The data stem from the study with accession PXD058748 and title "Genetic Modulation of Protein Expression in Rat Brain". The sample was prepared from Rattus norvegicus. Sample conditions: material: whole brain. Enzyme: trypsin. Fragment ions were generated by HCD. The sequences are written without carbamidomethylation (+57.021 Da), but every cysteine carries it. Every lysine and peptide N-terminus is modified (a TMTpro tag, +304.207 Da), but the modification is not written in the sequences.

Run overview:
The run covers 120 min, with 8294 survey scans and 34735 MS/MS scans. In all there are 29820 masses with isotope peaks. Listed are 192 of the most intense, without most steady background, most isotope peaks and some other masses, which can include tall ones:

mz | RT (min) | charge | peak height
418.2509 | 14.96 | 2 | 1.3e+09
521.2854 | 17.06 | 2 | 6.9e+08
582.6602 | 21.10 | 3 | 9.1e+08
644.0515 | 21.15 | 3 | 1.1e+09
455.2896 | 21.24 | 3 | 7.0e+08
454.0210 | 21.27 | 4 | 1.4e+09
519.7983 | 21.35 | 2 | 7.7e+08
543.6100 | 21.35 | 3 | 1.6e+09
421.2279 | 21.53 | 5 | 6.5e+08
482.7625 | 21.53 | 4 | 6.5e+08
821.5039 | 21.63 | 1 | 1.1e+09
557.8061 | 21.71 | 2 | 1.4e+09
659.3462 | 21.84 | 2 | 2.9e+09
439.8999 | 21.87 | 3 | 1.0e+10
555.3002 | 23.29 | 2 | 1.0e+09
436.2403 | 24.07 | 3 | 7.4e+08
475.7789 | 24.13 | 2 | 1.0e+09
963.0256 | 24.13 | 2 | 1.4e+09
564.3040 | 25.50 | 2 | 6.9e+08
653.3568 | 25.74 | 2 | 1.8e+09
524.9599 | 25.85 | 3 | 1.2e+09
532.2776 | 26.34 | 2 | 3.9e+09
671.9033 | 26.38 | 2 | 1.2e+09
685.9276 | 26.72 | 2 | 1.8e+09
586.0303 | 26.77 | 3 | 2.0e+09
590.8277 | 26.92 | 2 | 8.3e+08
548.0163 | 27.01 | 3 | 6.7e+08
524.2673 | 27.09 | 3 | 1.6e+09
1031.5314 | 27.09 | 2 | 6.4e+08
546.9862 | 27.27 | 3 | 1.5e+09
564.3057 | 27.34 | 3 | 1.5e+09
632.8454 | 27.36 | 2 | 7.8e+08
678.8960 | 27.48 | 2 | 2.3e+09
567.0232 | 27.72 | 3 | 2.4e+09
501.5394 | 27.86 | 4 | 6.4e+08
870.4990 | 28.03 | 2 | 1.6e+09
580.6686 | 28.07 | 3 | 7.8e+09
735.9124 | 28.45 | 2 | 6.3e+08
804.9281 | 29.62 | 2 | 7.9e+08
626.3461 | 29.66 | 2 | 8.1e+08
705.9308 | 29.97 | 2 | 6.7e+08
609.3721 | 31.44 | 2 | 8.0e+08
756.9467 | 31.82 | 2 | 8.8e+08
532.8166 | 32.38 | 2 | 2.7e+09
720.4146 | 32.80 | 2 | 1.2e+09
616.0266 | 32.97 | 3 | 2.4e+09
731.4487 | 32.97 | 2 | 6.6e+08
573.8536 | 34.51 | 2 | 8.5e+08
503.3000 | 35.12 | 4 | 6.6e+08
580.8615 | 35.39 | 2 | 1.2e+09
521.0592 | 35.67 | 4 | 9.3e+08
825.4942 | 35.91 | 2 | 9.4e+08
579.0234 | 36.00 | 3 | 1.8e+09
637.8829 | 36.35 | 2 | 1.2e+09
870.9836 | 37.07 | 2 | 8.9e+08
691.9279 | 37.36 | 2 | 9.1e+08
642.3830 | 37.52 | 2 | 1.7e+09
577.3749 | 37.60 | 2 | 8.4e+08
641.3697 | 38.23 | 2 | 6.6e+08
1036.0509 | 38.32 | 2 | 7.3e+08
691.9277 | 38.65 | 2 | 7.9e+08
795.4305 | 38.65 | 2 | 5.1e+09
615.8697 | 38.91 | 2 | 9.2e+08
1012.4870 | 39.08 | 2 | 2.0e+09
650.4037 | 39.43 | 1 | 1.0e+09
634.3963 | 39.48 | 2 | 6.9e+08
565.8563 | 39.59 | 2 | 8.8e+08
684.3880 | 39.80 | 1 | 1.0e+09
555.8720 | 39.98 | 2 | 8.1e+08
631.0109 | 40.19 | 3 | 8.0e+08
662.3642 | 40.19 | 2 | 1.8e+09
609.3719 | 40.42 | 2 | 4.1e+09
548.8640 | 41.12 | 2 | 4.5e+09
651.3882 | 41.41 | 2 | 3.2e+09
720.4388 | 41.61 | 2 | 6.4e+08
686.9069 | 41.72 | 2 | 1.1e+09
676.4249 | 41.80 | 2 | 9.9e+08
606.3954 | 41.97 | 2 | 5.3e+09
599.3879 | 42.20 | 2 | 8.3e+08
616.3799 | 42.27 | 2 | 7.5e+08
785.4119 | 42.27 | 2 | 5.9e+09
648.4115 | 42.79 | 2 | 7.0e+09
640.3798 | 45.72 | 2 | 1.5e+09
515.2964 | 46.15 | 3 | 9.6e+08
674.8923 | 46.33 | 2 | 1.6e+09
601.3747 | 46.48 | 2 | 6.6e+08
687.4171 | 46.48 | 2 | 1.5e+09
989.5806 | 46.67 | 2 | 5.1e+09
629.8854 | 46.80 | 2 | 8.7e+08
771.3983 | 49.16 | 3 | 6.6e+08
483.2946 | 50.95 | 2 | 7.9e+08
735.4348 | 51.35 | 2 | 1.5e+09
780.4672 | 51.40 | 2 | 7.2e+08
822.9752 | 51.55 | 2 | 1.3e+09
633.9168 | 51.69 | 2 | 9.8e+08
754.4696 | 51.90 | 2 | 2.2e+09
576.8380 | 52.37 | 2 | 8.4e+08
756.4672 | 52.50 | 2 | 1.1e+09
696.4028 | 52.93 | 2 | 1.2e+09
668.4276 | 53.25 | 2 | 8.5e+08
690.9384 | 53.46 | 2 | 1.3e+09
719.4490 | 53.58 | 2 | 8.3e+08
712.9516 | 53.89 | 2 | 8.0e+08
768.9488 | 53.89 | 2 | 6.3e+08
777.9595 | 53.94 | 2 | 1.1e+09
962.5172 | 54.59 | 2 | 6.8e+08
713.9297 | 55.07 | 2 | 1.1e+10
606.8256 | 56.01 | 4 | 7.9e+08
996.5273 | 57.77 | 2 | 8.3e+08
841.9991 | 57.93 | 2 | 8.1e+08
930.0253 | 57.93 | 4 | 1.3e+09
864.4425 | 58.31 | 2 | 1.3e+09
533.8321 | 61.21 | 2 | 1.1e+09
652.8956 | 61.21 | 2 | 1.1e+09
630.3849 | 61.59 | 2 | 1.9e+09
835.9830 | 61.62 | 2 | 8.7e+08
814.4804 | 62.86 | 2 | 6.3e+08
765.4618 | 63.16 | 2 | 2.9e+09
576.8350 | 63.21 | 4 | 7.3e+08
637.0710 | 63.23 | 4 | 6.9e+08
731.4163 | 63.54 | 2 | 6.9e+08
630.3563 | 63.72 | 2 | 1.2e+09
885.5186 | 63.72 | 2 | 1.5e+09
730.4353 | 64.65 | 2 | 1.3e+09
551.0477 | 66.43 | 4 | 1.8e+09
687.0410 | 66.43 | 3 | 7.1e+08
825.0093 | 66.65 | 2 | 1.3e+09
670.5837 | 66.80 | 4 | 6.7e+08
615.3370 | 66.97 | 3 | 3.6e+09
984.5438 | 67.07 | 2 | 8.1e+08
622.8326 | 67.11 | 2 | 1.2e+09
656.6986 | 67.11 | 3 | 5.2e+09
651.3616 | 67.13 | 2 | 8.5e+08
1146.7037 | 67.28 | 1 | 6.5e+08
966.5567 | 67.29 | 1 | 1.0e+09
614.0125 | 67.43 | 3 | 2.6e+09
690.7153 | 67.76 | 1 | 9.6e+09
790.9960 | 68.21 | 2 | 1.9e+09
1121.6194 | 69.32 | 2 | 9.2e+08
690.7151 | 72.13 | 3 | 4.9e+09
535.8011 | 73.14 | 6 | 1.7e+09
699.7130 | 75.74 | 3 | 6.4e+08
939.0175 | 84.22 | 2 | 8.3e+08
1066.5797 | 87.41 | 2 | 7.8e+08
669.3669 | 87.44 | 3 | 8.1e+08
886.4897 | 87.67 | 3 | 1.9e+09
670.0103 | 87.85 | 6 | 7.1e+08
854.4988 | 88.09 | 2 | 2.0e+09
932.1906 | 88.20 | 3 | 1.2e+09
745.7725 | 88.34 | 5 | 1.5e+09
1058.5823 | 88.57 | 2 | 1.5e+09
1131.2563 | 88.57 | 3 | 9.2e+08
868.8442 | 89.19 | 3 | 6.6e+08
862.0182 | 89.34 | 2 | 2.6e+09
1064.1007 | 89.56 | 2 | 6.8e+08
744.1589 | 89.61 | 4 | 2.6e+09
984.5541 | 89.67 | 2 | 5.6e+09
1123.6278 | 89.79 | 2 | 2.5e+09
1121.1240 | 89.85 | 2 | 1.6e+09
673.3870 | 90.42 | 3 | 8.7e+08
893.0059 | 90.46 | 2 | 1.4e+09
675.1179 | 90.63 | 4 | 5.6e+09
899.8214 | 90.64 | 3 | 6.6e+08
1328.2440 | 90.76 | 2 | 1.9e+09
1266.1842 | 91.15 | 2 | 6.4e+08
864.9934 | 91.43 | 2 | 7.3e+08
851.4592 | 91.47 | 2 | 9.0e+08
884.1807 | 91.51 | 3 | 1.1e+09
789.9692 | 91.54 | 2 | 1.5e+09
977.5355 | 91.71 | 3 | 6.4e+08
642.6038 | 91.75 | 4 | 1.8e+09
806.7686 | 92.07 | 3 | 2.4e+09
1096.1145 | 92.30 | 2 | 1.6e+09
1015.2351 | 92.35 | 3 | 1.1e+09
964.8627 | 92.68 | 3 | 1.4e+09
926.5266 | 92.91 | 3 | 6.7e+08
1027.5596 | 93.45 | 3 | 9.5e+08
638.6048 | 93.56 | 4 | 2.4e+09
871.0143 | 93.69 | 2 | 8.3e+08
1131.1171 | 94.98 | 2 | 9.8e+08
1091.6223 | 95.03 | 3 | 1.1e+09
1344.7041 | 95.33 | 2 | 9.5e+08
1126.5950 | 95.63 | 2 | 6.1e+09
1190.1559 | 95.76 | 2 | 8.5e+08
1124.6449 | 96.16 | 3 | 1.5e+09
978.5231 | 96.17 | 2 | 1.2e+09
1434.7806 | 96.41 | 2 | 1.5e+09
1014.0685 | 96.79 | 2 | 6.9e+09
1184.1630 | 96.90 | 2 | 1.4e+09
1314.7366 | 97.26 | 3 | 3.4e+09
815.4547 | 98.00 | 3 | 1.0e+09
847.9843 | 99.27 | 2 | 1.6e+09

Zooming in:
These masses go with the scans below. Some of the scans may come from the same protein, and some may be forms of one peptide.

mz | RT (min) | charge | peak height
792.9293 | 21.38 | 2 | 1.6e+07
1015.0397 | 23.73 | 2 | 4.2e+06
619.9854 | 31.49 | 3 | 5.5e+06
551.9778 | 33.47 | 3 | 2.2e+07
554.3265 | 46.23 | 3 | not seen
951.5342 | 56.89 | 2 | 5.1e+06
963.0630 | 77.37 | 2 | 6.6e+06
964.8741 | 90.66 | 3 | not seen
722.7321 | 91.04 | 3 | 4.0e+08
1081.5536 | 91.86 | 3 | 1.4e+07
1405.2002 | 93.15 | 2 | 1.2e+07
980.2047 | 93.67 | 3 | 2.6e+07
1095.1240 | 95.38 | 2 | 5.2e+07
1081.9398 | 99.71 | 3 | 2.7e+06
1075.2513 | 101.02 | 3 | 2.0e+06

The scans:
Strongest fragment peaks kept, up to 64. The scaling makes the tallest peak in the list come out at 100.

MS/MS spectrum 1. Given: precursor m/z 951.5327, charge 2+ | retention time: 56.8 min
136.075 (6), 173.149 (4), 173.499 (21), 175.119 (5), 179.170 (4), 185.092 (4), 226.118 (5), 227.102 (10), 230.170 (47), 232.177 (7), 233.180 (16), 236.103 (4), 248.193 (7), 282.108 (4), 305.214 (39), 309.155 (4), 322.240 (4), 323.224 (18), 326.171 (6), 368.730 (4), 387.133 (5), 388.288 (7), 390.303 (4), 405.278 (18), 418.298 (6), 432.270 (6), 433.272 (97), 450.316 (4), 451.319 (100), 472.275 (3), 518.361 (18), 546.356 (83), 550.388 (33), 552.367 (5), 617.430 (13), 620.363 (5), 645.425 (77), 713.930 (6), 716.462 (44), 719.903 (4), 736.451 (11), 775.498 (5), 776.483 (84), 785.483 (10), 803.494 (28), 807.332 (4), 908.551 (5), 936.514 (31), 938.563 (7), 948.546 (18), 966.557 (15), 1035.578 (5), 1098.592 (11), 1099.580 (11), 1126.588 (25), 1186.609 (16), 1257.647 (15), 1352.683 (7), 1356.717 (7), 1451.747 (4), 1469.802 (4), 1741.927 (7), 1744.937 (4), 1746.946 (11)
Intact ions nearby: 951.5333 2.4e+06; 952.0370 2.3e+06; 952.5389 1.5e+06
Possible identities:
* QLVASYCPEVK	almost certain
Protein: Semaphorin 4B (Sema4b, F1LSV0)
Annotated peaks: 451.319 y1, 433.272 b1, 776.483 y4, 546.356 b2, 645.425 b3, 716.462 b4, 305.214 tag ion, 550.388 y2, 936.514 y5, 803.494 b5, 1126.588 b7, 948.546 b6-H2O, 518.361 a2, 405.278 a1, 1186.609 y7, 1257.647 y8, 966.557 b6, 617.430 a3, 1099.580 y6, 1098.592 a7, 227.102 internal PE, 785.483 b5-H2O, 1352.683 b9, 1356.717 y9, 938.563 a6, 326.171 internal PEV, 136.075 imm. Y, 387.133 internal CPE, 775.498 a5, 1469.802 y10, 1451.747 b10

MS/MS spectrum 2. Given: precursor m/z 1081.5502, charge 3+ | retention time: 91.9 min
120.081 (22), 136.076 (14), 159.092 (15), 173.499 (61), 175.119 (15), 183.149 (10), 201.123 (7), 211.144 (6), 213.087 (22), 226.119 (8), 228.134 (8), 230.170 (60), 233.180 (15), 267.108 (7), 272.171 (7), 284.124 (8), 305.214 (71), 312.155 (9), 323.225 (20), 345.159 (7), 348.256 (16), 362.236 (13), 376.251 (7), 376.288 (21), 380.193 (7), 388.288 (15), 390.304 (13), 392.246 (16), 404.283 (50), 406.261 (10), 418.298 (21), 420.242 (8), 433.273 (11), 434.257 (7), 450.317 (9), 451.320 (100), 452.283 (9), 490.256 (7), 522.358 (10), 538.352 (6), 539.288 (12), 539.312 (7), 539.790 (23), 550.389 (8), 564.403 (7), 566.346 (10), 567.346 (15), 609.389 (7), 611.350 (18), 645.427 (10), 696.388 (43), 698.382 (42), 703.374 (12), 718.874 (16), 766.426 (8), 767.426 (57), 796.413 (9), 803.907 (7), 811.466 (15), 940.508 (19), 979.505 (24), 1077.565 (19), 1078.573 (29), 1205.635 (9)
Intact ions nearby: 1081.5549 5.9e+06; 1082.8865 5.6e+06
Possible identities:
* VYEAPDVMNLSQWSLQHEISCK	almost certain
Protein: Nucleoporin SEH1 (rCG_46902, A6IXW2)
Annotated peaks: 451.320 y1, 305.214 tag ion, 767.426 b4, 404.283 b1, 696.388 b3, 698.382 y3, 1078.573 b7, 979.505 b6, 213.087 internal PD, 376.288 a1, 1077.565 y6, 940.508 y5, 611.350 y2, 811.466 y4, 159.092 imm. W, 567.346 b2, 136.076 imm. Y, 703.374 y9²⁺, 539.288 y6²⁺, 796.413 y10²⁺, 1205.635 y7, 312.155 internal PDV, 228.134 internal NL, 284.124 internal APD, 345.159 internal VMN, 267.108 internal HE, 380.193 internal HEI, 201.123 internal LS

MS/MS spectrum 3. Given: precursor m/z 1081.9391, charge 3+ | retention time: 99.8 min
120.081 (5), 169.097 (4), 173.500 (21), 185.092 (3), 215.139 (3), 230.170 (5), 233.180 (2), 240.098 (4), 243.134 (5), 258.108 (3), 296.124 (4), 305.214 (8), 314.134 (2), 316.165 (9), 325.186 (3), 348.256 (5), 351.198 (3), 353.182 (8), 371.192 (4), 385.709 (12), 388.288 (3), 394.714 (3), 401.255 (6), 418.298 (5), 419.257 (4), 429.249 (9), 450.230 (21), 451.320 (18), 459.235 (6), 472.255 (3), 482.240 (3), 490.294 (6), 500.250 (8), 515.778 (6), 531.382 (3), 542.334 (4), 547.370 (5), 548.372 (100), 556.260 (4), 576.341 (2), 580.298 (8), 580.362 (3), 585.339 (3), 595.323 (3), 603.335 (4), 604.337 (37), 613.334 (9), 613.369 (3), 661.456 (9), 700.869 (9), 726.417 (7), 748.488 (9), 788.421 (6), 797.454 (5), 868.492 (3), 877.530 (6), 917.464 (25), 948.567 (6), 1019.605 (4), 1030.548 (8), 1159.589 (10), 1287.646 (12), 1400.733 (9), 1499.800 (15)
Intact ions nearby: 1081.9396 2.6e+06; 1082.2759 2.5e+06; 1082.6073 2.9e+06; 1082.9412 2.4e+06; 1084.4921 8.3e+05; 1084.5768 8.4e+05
Possible identities:
* NANPSELEQIVPSPAFILAAESLPK	almost certain
Protein: Collagen alpha-3(VI) chain (Col6a3, A0A8I6AHL9)
Annotated peaks: 548.372 y2, 604.337 b3, 917.464 b6, 451.320 y1, 1499.800 b11, 1287.646 b9, 1159.589 b8, 316.165 internal PAF, 1400.733 b10, 613.334 internal PSPAFI, 748.488 y4, 661.456 y3, 429.249 internal PAFI, 353.182 internal PSPA, 500.250 internal PSPAF, 1030.548 b7, 305.214 tag ion, 490.294 b2, 948.567 y6, 788.421 b5, 877.530 y5, 120.081 imm. F, 243.134 internal EL, 542.334 internal PAFIL, 371.192 internal LEQ, 419.257 b1, 556.260 internal PSELE, 240.098 internal EQ-H2O, 169.097 internal PA, 296.124 internal PSE-H2O, 1019.605 y7, 185.092 internal PS, 258.108 internal EQ, 215.139 internal EL-CO, 613.369 internal PAFILA, 314.134 internal PSE, 576.341 a3

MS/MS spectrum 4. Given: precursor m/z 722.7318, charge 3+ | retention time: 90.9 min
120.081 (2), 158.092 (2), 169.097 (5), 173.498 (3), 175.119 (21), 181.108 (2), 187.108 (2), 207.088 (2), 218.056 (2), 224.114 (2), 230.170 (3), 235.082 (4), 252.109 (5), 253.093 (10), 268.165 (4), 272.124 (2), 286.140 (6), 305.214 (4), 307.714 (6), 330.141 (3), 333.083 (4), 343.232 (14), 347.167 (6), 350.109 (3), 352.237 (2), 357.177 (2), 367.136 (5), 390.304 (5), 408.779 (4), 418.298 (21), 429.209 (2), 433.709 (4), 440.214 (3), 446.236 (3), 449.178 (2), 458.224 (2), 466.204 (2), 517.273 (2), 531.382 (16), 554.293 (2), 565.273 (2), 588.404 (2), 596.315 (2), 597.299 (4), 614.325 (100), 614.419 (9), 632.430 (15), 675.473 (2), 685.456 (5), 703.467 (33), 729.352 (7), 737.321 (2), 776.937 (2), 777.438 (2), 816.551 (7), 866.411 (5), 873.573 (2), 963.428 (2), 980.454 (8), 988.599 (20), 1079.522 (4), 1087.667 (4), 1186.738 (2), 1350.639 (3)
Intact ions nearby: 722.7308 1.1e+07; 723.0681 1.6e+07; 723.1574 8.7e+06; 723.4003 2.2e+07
Possible identities:
* LITAIGDVVNHDPAVGDR	almost certain
Protein: Glycogen phosphorylase, muscle form (Pygm, P09812)
Annotated peaks: 614.325 y6, 703.467 b4, 418.298 b1, 175.119 y1, 988.599 b7, 531.382 b2, 632.430 b3, 253.093 internal HD, 614.419 b3-H2O, 980.454 y9, 729.352 y7, 816.551 b5, 347.167 y3, 286.140 internal IGD, 252.109 internal NH, 367.136 internal NHD, 685.456 b4-H2O, 866.411 y8, 390.304 a1, 169.097 internal PA, 268.165 internal PAV, 305.214 tag ion, 1087.667 b8, 1079.522 y10, 433.709 y8²⁺, 597.299 y6-NH3, 440.214 internal PAVGD, 1350.639 y13, 330.141 y3-NH3, 446.236 y4, 777.438 b12²⁺ isotope, 517.273 y5, 158.092 y1-NH3, 466.204 internal VNHD, 873.573 b6, 963.428 y9-NH3, 596.315 y6-H2O, 429.209 y4-NH3, 776.937 b12²⁺, 357.177 internal AIGD, 272.124 internal GDV, 224.114 internal NH-CO, 1186.738 b9, 675.473 a4

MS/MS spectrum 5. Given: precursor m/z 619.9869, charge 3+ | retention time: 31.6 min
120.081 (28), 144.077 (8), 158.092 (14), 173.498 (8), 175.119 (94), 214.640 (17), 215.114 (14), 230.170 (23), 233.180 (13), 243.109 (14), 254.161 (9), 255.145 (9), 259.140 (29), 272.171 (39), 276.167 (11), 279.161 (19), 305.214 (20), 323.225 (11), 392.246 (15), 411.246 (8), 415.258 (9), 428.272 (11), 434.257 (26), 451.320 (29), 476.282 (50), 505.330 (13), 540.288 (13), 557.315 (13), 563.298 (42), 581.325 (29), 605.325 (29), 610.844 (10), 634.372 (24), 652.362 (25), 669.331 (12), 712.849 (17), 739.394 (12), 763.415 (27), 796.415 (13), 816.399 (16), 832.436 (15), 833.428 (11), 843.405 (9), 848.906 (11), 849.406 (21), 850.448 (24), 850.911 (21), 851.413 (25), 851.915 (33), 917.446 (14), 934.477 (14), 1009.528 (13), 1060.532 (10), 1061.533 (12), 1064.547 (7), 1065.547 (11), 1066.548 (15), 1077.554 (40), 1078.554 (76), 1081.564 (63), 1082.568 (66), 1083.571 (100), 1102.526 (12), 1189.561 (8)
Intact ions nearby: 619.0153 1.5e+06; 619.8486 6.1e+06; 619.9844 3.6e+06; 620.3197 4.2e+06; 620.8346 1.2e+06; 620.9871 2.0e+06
Possible identities:
* EFASGQTFEERPR	almost certain
Protein: Leucine zipper putative tumor suppressor 1 (Lzts1, Q8CFC9)
Annotated peaks: 175.119 y1, 272.171 y2, 581.325 b2, 120.081 imm. F, 434.257 b1, 652.362 b3, 305.214 tag ion, 279.161 y4²⁺, 214.640 y3²⁺, 712.849 y12²⁺, 816.399 y6-NH3, 917.446 y7-NH3, 158.092 y1-NH3, 934.477 y7, 540.288 y4-NH3, 557.315 y4, 796.415 b5, 669.331 y5-NH3, 1102.526 y9-NH3, 739.394 b4, 428.272 y3, 833.428 y6, 255.145 y2-NH3, 254.161 y2-H2O, 1189.561 y10-NH3, 411.246 y3-NH3
Likely interfering peptide: SLEESITR (2+, m/z 619.85): 276.167 y2, 476.282 y4, 505.330 b2, 605.325 y5, 634.372 b3, 763.415 b4, 850.448 b5

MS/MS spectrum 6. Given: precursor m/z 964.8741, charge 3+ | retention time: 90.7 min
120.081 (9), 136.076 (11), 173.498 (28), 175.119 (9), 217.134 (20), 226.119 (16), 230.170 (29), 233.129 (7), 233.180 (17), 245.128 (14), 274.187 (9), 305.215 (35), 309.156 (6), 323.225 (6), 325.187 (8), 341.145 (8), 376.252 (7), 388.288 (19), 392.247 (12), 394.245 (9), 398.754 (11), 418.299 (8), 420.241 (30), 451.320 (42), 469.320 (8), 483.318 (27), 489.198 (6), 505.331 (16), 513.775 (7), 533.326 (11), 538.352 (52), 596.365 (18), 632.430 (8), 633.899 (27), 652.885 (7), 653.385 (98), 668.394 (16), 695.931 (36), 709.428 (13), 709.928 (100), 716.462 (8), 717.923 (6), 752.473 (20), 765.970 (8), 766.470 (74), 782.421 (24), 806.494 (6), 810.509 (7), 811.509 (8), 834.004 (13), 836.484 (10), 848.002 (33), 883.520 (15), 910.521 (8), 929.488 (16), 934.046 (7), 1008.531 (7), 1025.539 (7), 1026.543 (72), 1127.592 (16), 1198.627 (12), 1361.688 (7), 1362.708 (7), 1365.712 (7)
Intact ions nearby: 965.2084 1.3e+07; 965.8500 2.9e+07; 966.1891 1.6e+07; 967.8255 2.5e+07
Possible identities:
* DLKPENLLYATPFEDSK	almost certain
Protein: Calcium/calmodulin-dependent protein kinase type 1B (Pnck, O70150)
Annotated peaks: 709.928 b7²⁺, 653.385 y3, 766.470 b8²⁺, 1026.543 y6, 538.352 y2, 451.320 y1, 305.215 tag ion, 848.002 b9²⁺, 420.241 b1, 483.318 b3²⁺, 782.421 y4, 217.134 internal PF-CO, 596.365 b5²⁺, 1127.592 y7, 929.488 y5, 505.331 a2, 883.520 b10²⁺, 245.128 internal PF, 1198.627 y8, 392.247 a1, 533.326 b2, 136.076 imm. Y, 120.081 imm. F, 341.145 internal PEN, 1008.531 y6-H2O, 513.775 y6²⁺, 1361.688 y9, 934.046 b11²⁺, 489.198 internal PFED

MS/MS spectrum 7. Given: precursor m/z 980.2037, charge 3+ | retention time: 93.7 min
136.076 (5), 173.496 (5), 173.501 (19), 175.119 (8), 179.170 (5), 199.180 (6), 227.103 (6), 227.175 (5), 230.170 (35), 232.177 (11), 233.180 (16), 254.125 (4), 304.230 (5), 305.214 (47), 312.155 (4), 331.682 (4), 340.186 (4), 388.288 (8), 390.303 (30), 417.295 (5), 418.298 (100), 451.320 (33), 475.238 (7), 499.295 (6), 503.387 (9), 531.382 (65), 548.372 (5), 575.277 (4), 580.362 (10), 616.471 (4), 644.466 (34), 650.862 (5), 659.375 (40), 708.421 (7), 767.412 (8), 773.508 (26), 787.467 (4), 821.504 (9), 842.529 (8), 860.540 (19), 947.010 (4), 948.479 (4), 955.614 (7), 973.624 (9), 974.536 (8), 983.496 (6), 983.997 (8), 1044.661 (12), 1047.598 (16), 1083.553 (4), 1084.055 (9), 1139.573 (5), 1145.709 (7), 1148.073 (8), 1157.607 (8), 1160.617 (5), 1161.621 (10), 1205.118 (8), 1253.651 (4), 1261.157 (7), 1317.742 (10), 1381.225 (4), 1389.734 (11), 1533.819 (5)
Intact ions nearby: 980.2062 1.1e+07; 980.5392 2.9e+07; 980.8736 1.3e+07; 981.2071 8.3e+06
Possible identities:
* LLIESLATMETDNRPELQEK	almost certain
Protein: Ecm29 proteasome adaptor and scaffold (Ecpas, A0A8I6A123)
Annotated peaks: 418.298 b1, 531.382 b2, 305.214 tag ion, 659.375 y8²⁺, 644.466 b3, 451.320 y1, 390.303 a1, 773.508 b4, 860.540 b5, 1047.598 y6, 1044.661 b7, 1317.742 y8, 580.362 y2, 1084.055 y16²⁺ isotope, 503.387 a2, 821.504 y4, 973.624 b6, 974.536 prec-NH3³⁺, 767.412 y10²⁺, 983.997 y14²⁺ isotope, 842.529 b5-H2O, 1148.073 y17²⁺, 708.421 y3, 955.614 b6-H2O, 1261.157 y19²⁺, 1145.709 b8, 983.496 y14²⁺, 199.180 internal LI-CO, 227.103 internal PE, 1533.819 y10, 650.862 y8-NH3²⁺, 227.175 internal LI, 616.471 a3, 1083.553 y16²⁺, 340.186 internal PEL

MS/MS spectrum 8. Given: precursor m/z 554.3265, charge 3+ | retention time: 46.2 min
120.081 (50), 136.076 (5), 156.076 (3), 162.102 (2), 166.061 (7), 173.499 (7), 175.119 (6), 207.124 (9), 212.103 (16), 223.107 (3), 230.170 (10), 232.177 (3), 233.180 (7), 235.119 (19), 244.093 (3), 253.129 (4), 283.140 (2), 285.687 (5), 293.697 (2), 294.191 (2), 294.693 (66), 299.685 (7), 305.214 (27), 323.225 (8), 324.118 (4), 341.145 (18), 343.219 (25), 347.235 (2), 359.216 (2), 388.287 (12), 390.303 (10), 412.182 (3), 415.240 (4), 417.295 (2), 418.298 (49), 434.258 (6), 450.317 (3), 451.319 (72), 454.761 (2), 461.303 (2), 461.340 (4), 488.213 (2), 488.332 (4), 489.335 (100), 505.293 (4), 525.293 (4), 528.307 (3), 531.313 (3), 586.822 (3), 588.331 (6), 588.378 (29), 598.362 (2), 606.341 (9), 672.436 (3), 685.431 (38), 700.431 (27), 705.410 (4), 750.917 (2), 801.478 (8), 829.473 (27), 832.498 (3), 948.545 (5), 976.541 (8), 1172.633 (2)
Possible identities:
* LAPNEFPHK	almost certain
Protein: Sorting nexin-27 (Snx27, Q8K4V4)
Annotated peaks: 489.335 b2, 451.319 y1, 294.693 y2²⁺, 120.081 imm. F, 418.298 b1, 685.431 y3, 588.378 y2, 305.214 tag ion, 700.431 b4, 829.473 b5, 343.219 y3²⁺, 235.119 internal PH, 341.145 internal PNE, 212.103 internal PN, 390.303 a1, 207.124 internal PH-CO, 976.541 b6, 801.478 a5, 948.545 a6, 461.340 a2, 586.822 y7²⁺, 672.436 a4, 832.498 y4, 412.182 internal APNE, 244.093 internal NE, 1172.633 y7, 488.213 internal PNEF, 283.140 internal APN

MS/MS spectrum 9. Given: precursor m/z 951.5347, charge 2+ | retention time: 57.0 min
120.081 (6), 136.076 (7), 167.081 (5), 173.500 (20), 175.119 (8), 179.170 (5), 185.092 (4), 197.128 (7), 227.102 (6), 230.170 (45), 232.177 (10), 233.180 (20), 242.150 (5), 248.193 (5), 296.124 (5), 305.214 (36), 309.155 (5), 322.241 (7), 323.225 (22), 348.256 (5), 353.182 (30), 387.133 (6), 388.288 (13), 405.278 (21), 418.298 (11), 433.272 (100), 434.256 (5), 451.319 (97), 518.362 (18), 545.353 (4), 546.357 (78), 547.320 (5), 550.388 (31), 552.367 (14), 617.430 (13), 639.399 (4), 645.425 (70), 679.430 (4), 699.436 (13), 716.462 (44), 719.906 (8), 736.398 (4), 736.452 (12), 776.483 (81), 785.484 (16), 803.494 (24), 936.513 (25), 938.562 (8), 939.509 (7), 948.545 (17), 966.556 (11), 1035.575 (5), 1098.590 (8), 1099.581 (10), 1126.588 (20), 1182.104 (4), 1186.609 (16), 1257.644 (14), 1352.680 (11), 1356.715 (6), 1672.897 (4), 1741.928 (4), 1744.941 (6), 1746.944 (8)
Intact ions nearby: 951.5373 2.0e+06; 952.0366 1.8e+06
Same precursor as scan 1 and at about the same time. The peaks in common include that scan's y1, y2, y4, y5, y6, y7, y8 and y9.
Possible identities:
* QLVASYCPEVK	almost certain
Protein: Semaphorin 4B (Sema4b, F1LSV0)
Annotated peaks: 433.272 b1, 451.319 y1, 776.483 y4, 546.357 b2, 645.425 b3, 716.462 b4, 305.214 tag ion, 550.388 y2, 936.513 y5, 803.494 b5, 405.278 a1, 1126.588 b7, 518.362 a2, 948.545 b6-H2O, 1186.609 y7, 785.484 b5-H2O, 1257.644 y8, 699.436 b4-NH3, 617.430 a3, 966.556 b6, 1352.680 b9, 1099.581 y6, 1098.590 a7, 938.562 a6, 136.076 imm. Y, 227.102 internal PE, 387.133 internal CPE, 1356.715 y9, 679.430 y3

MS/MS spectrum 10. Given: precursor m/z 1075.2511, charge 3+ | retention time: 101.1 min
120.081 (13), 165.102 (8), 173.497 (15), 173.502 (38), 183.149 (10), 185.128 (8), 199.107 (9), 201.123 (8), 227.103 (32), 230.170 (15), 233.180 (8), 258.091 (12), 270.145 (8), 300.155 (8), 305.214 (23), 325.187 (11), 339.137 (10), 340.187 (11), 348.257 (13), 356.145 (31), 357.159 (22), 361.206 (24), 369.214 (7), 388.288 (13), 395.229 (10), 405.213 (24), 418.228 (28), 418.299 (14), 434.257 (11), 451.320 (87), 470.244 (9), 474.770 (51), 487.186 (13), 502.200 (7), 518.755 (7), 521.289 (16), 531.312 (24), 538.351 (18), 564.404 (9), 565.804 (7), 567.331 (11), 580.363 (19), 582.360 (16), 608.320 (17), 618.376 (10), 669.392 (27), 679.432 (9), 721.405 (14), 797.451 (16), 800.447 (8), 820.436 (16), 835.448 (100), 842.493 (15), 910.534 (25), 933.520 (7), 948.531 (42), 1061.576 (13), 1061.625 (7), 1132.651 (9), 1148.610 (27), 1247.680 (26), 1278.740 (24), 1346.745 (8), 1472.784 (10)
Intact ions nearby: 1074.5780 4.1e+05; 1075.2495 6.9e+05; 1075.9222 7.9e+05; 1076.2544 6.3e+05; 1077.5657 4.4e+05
Possible identities:
* TDSINILADVLPEEMPATVLQSMK	almost certain
Protein: Striatin interacting protein 2 (Strip2, A0A8I6G7M4)
Annotated peaks: 835.448 b5, 451.320 y1, 948.531 b6, 356.145 internal PEE, 669.392 y3, 1247.680 b9, 910.534 y5, 1278.740 y9, 305.214 tag ion, 608.320 b3, 582.360 y2, 521.289 b2, 797.451 y4, 721.405 b4, 487.186 internal PEEM, 340.187 internal LPE, 1132.651 b8, 300.155 internal LAD, 1346.745 b10, 270.145 internal PAT, 369.214 internal PATV, 1061.625 b7

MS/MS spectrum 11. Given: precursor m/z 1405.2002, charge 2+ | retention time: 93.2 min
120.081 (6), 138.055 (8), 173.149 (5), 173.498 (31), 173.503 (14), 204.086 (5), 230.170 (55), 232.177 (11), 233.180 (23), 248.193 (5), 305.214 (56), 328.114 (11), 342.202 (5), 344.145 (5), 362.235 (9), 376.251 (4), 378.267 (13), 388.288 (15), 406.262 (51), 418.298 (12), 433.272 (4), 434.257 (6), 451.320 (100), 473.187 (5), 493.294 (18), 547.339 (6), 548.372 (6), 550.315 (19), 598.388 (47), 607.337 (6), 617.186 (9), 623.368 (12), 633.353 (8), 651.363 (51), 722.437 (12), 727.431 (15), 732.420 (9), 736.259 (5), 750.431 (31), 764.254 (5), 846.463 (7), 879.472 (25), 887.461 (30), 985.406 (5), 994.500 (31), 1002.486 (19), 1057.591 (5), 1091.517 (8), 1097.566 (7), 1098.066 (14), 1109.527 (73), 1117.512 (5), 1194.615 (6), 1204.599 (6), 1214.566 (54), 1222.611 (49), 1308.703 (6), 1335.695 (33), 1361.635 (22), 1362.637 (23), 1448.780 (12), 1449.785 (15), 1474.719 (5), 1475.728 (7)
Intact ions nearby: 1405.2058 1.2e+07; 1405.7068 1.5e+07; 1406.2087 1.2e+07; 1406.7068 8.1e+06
Possible identities:
* TSGTVEDDLIIFPDDCEFK	almost certain
Protein: Proteasomal ubiquitin receptor ADRM1 (Adrm1, Q9JMB5)
Annotated peaks: 451.320 y1, 1109.527 b8, 305.214 tag ion, 1214.566 y7, 651.363 b4, 406.262 b1, 1222.611 b9, 598.388 y2, 1335.695 b10, 750.431 b5, 994.500 b7, 887.461 y4, 879.472 b6, 1362.637 y8 isotope, 1361.635 y8, 1002.486 y5, 550.315 b3, 493.294 b2, 727.431 y3, 1449.785 b11 isotope, 378.267 a1, 1448.780 b11, 722.437 a5, 623.368 a4, 328.114 internal PDD, 617.186 internal PDDCE, 732.420 b5-H2O, 633.353 b4-H2O, 1091.517 b8-H2O, 1475.728 y9 isotope, 1194.615 a9, 120.081 imm. F, 1204.599 b9-H2O, 764.254 internal PDDCEF, 344.145 internal VED, 1117.512 y6, 342.202 internal DLI, 473.187 internal EDDL, 1474.719 y9

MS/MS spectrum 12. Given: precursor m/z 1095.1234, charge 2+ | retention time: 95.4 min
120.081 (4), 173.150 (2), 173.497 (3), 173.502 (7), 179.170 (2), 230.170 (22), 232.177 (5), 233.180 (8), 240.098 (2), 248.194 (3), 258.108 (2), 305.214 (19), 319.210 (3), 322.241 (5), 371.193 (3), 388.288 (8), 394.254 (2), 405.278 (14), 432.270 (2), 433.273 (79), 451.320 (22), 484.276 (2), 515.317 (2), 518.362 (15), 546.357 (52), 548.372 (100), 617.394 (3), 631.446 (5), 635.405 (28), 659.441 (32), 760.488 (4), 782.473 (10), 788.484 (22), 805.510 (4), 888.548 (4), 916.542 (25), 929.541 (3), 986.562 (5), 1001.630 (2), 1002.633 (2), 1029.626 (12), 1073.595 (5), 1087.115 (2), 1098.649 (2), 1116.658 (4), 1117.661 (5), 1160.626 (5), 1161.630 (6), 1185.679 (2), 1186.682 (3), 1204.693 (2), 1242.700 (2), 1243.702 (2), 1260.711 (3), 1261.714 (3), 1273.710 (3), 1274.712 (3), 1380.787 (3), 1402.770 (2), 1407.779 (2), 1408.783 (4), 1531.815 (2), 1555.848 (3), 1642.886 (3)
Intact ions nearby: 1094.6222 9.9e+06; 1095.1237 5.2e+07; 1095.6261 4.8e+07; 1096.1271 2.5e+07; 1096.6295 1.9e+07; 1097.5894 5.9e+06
Possible identities:
* QIIEQLSSGFFSPK	almost certain
Protein: Glycogen phosphorylase, muscle form (Pygm, P09812)
Annotated peaks: 548.372 y2, 433.273 b1, 546.357 b2, 659.441 b3, 635.405 y3, 916.542 b5, 451.320 y1, 788.484 b4, 305.214 tag ion, 518.362 a2, 405.278 a1, 1029.626 b6, 782.473 y4, 1161.630 y8 isotope, 986.562 y6, 1160.626 y8, 1073.595 y7, 631.446 a3, 1117.661 b7 isotope, 120.081 imm. F, 1116.658 b7, 888.548 a5, 760.488 a4, 929.541 y5, 617.394 y3-H2O, 371.193 internal IEQ, 1261.714 b9 isotope, 1186.682 b8-H2O isotope, 1274.712 y9 isotope, 1273.710 y9, 1260.711 b9, 258.108 internal EQ, 1243.702 b9-H2O isotope, 484.276 internal IIEQ, 1407.779 b10, 1185.679 b8-H2O, 1098.649 b7-H2O, 1242.700 b9-H2O, 240.098 internal EQ-H2O, 1001.630 a6

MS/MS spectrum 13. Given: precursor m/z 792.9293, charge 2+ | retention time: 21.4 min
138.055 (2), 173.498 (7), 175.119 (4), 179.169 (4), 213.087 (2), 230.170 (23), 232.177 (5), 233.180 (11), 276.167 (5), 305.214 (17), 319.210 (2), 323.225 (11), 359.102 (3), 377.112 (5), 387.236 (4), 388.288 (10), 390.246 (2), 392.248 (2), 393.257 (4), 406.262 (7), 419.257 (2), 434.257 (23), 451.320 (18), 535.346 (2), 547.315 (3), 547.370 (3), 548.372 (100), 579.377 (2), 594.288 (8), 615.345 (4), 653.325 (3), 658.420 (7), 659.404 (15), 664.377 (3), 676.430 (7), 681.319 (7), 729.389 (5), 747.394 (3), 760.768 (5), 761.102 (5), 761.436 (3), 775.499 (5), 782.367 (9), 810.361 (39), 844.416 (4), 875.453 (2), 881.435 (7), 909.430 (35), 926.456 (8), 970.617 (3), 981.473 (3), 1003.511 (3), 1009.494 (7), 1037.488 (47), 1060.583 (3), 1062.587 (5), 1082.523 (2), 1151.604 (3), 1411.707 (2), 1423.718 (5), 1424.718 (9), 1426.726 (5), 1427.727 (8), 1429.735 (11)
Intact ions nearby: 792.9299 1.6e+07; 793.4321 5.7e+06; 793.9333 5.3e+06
Possible identities:
* ECSEVQPK	almost certain
Protein: NADH dehydrogenase [ubiquinone] 1 alpha subcomplex subunit 2 (Ndufa2, D3ZS58)
Annotated peaks: 548.372 y2, 1037.488 b6, 810.361 b4, 909.430 b5, 434.257 b1, 451.320 y1, 305.214 tag ion, 659.404 y3-NH3, 782.367 a4, 594.288 b2, 658.420 y3-H2O, 406.262 a1, 881.435 a5, 681.319 b3, 676.430 y3, 1009.494 a6, 377.112 internal CSE, 775.499 y4, 359.102 internal CSE-H2O, 1151.604 y7, 653.325 a3

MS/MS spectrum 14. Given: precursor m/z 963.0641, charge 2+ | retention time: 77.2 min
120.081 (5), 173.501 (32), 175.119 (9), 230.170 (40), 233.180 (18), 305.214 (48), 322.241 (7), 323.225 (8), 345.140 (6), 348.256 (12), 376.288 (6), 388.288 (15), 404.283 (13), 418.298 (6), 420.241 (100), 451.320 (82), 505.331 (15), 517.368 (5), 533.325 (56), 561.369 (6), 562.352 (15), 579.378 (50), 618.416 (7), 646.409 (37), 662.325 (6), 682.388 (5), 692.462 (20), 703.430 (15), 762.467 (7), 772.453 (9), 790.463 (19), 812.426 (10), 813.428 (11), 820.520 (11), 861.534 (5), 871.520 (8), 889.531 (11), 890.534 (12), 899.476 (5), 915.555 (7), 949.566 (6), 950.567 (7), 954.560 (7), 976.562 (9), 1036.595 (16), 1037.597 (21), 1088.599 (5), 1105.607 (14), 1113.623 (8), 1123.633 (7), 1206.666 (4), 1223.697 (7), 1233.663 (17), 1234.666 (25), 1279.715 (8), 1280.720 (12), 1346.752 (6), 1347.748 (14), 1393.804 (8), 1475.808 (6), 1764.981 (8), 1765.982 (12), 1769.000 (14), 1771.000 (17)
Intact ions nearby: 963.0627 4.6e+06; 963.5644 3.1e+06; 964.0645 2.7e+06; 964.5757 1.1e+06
Possible identities:
* DILGSVSEQIQK	almost certain
Protein: Calcium/calmodulin-dependent protein kinase type 1B (Pnck, O70150)
Annotated peaks: 420.241 b1, 451.320 y1, 533.325 b2, 579.378 y2, 305.214 tag ion, 646.409 b3, 1234.666 b9 isotope, 692.462 y3, 790.463 b5, 1233.663 b9, 1036.595 y6, 505.331 a2, 562.352 y2-NH3, 703.430 b4, 1105.607 b8, 890.534 b6 isotope, 1280.720 y9 isotope, 820.520 y4, 889.531 b6, 772.453 b5-H2O, 976.562 b7, 871.520 b6-H2O, 1279.715 y9, 618.416 a3, 762.467 a5, 950.567 y5 isotope, 561.369 y2-H2O, 1346.752 b10, 345.140 internal SEQ, 949.566 y5, 861.534 a6

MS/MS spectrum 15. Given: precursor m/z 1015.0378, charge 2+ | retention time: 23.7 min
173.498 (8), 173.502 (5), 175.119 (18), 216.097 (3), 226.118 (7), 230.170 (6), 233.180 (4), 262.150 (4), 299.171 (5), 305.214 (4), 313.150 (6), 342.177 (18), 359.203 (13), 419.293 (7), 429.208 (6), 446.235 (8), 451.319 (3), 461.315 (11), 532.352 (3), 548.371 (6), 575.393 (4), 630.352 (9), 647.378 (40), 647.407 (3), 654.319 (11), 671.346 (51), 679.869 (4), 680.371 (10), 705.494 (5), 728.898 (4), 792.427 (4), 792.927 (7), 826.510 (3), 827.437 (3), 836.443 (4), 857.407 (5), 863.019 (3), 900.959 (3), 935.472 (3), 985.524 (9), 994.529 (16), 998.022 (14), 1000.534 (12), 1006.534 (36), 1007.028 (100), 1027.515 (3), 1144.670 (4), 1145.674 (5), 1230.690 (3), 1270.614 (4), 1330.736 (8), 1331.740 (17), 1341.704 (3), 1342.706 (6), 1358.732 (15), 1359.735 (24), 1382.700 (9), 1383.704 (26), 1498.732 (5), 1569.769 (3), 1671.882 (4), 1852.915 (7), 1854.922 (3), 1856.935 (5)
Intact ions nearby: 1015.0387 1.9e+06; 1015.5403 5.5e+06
Possible identities:
* RADLNQGIGEPQSPSR	almost certain
Protein: EF-hand domain-containing protein D2 (Efhd2, Q4FZY0)
Annotated peaks: 671.346 y6, 647.378 b3, 1006.534 prec-NH3²⁺, 1359.735 b10 isotope, 175.119 y1, 342.177 y3-NH3, 1358.732 b10, 359.203 y3, 654.319 y6-NH3, 461.315 b1, 630.352 b3-NH3, 1382.700 y13, 446.235 y4, 1330.736 a10, 226.118 internal PQ, 792.927 b12²⁺ isotope, 429.208 y8²⁺, 313.150 internal PQS, 857.407 y8, 299.171 internal QGI, 679.869 b10²⁺, 305.214 tag ion, 262.150 y2, 792.427 b12²⁺, 532.352 b2, 1341.704 b10-NH3, 1027.515 y10, 216.097 internal QS

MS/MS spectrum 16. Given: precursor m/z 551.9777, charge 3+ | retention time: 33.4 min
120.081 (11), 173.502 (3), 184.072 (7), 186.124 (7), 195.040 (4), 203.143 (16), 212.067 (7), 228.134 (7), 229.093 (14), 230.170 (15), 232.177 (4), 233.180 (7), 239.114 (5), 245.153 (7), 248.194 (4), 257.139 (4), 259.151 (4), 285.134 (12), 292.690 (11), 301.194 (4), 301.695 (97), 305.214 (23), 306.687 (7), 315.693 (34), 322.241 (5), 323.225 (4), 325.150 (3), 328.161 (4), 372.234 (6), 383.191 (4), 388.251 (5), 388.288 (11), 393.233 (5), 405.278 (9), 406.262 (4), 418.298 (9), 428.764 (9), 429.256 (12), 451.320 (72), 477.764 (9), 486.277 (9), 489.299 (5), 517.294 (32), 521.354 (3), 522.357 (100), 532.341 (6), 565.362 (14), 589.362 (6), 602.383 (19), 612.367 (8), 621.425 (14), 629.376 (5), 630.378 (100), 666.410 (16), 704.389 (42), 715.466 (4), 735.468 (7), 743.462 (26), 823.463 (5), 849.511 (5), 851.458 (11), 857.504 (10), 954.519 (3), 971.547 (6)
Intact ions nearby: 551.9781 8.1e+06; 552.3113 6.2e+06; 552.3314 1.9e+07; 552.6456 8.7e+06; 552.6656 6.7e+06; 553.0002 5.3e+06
Possible identities:
* LGNDFHTNK	almost certain
Protein: Small ribosomal subunit protein eS17 (Rps17, P04644)
Annotated peaks: 451.320 y1, 704.389 b4, 305.214 tag ion, 666.410 y3, 565.362 y2, 851.458 b5, 120.081 imm. F, 418.298 b1, 589.362 b3, 823.463 a5, 393.233 y4-H2O²⁺

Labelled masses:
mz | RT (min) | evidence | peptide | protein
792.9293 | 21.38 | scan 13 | ECSEVQPK | Ndufa2
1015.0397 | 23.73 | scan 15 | RADLNQGIGEPQSPSR | Efhd2
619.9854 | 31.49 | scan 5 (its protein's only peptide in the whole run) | EFASGQTFEERPR | Lzts1 (rests on one peptide)
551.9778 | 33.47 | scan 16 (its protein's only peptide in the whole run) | LGNDFHTNK | Rps17 (rests on one peptide)
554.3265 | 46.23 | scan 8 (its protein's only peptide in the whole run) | LAPNEFPHK | Snx27 (rests on one peptide)
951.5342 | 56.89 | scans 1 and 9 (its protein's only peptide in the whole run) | QLVASYCPEVK | Sema4b (rests on one peptide)
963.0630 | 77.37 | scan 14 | DILGSVSEQIQK | Pnck
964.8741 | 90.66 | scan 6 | DLKPENLLYATPFEDSK | Pnck
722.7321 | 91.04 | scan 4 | LITAIGDVVNHDPAVGDR | Pygm
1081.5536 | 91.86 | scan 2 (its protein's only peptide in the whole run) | VYEAPDVMNLSQWSLQHEISCK | Nucleoporin SEH1 (A6IXW2) (rests on one peptide)
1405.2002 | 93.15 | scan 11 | TSGTVEDDLIIFPDDCEFK | Adrm1
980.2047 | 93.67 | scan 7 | LLIESLATMETDNRPELQEK | Ecpas
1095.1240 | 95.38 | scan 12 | QIIEQLSSGFFSPK | Pygm
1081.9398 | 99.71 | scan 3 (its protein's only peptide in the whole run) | NANPSELEQIVPSPAFILAAESLPK | Col6a3 (rests on one peptide)
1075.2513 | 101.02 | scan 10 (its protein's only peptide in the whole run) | TDSINILADVLPEEMPATVLQSMK | Strip2 (rests on one peptide)

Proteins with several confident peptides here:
- Scans 4 and 12: 2 peptides of Glycogen phosphorylase, muscle form (Pygm, P09812). These scans cover residues 623-640 and 741-754 of its 842 residues.
- Scans 6 and 14: 2 peptides of Calcium/calmodulin-dependent protein kinase type 1B (Pnck, O70150). These scans cover residues 136-152 and 279-290 of its 343 residues.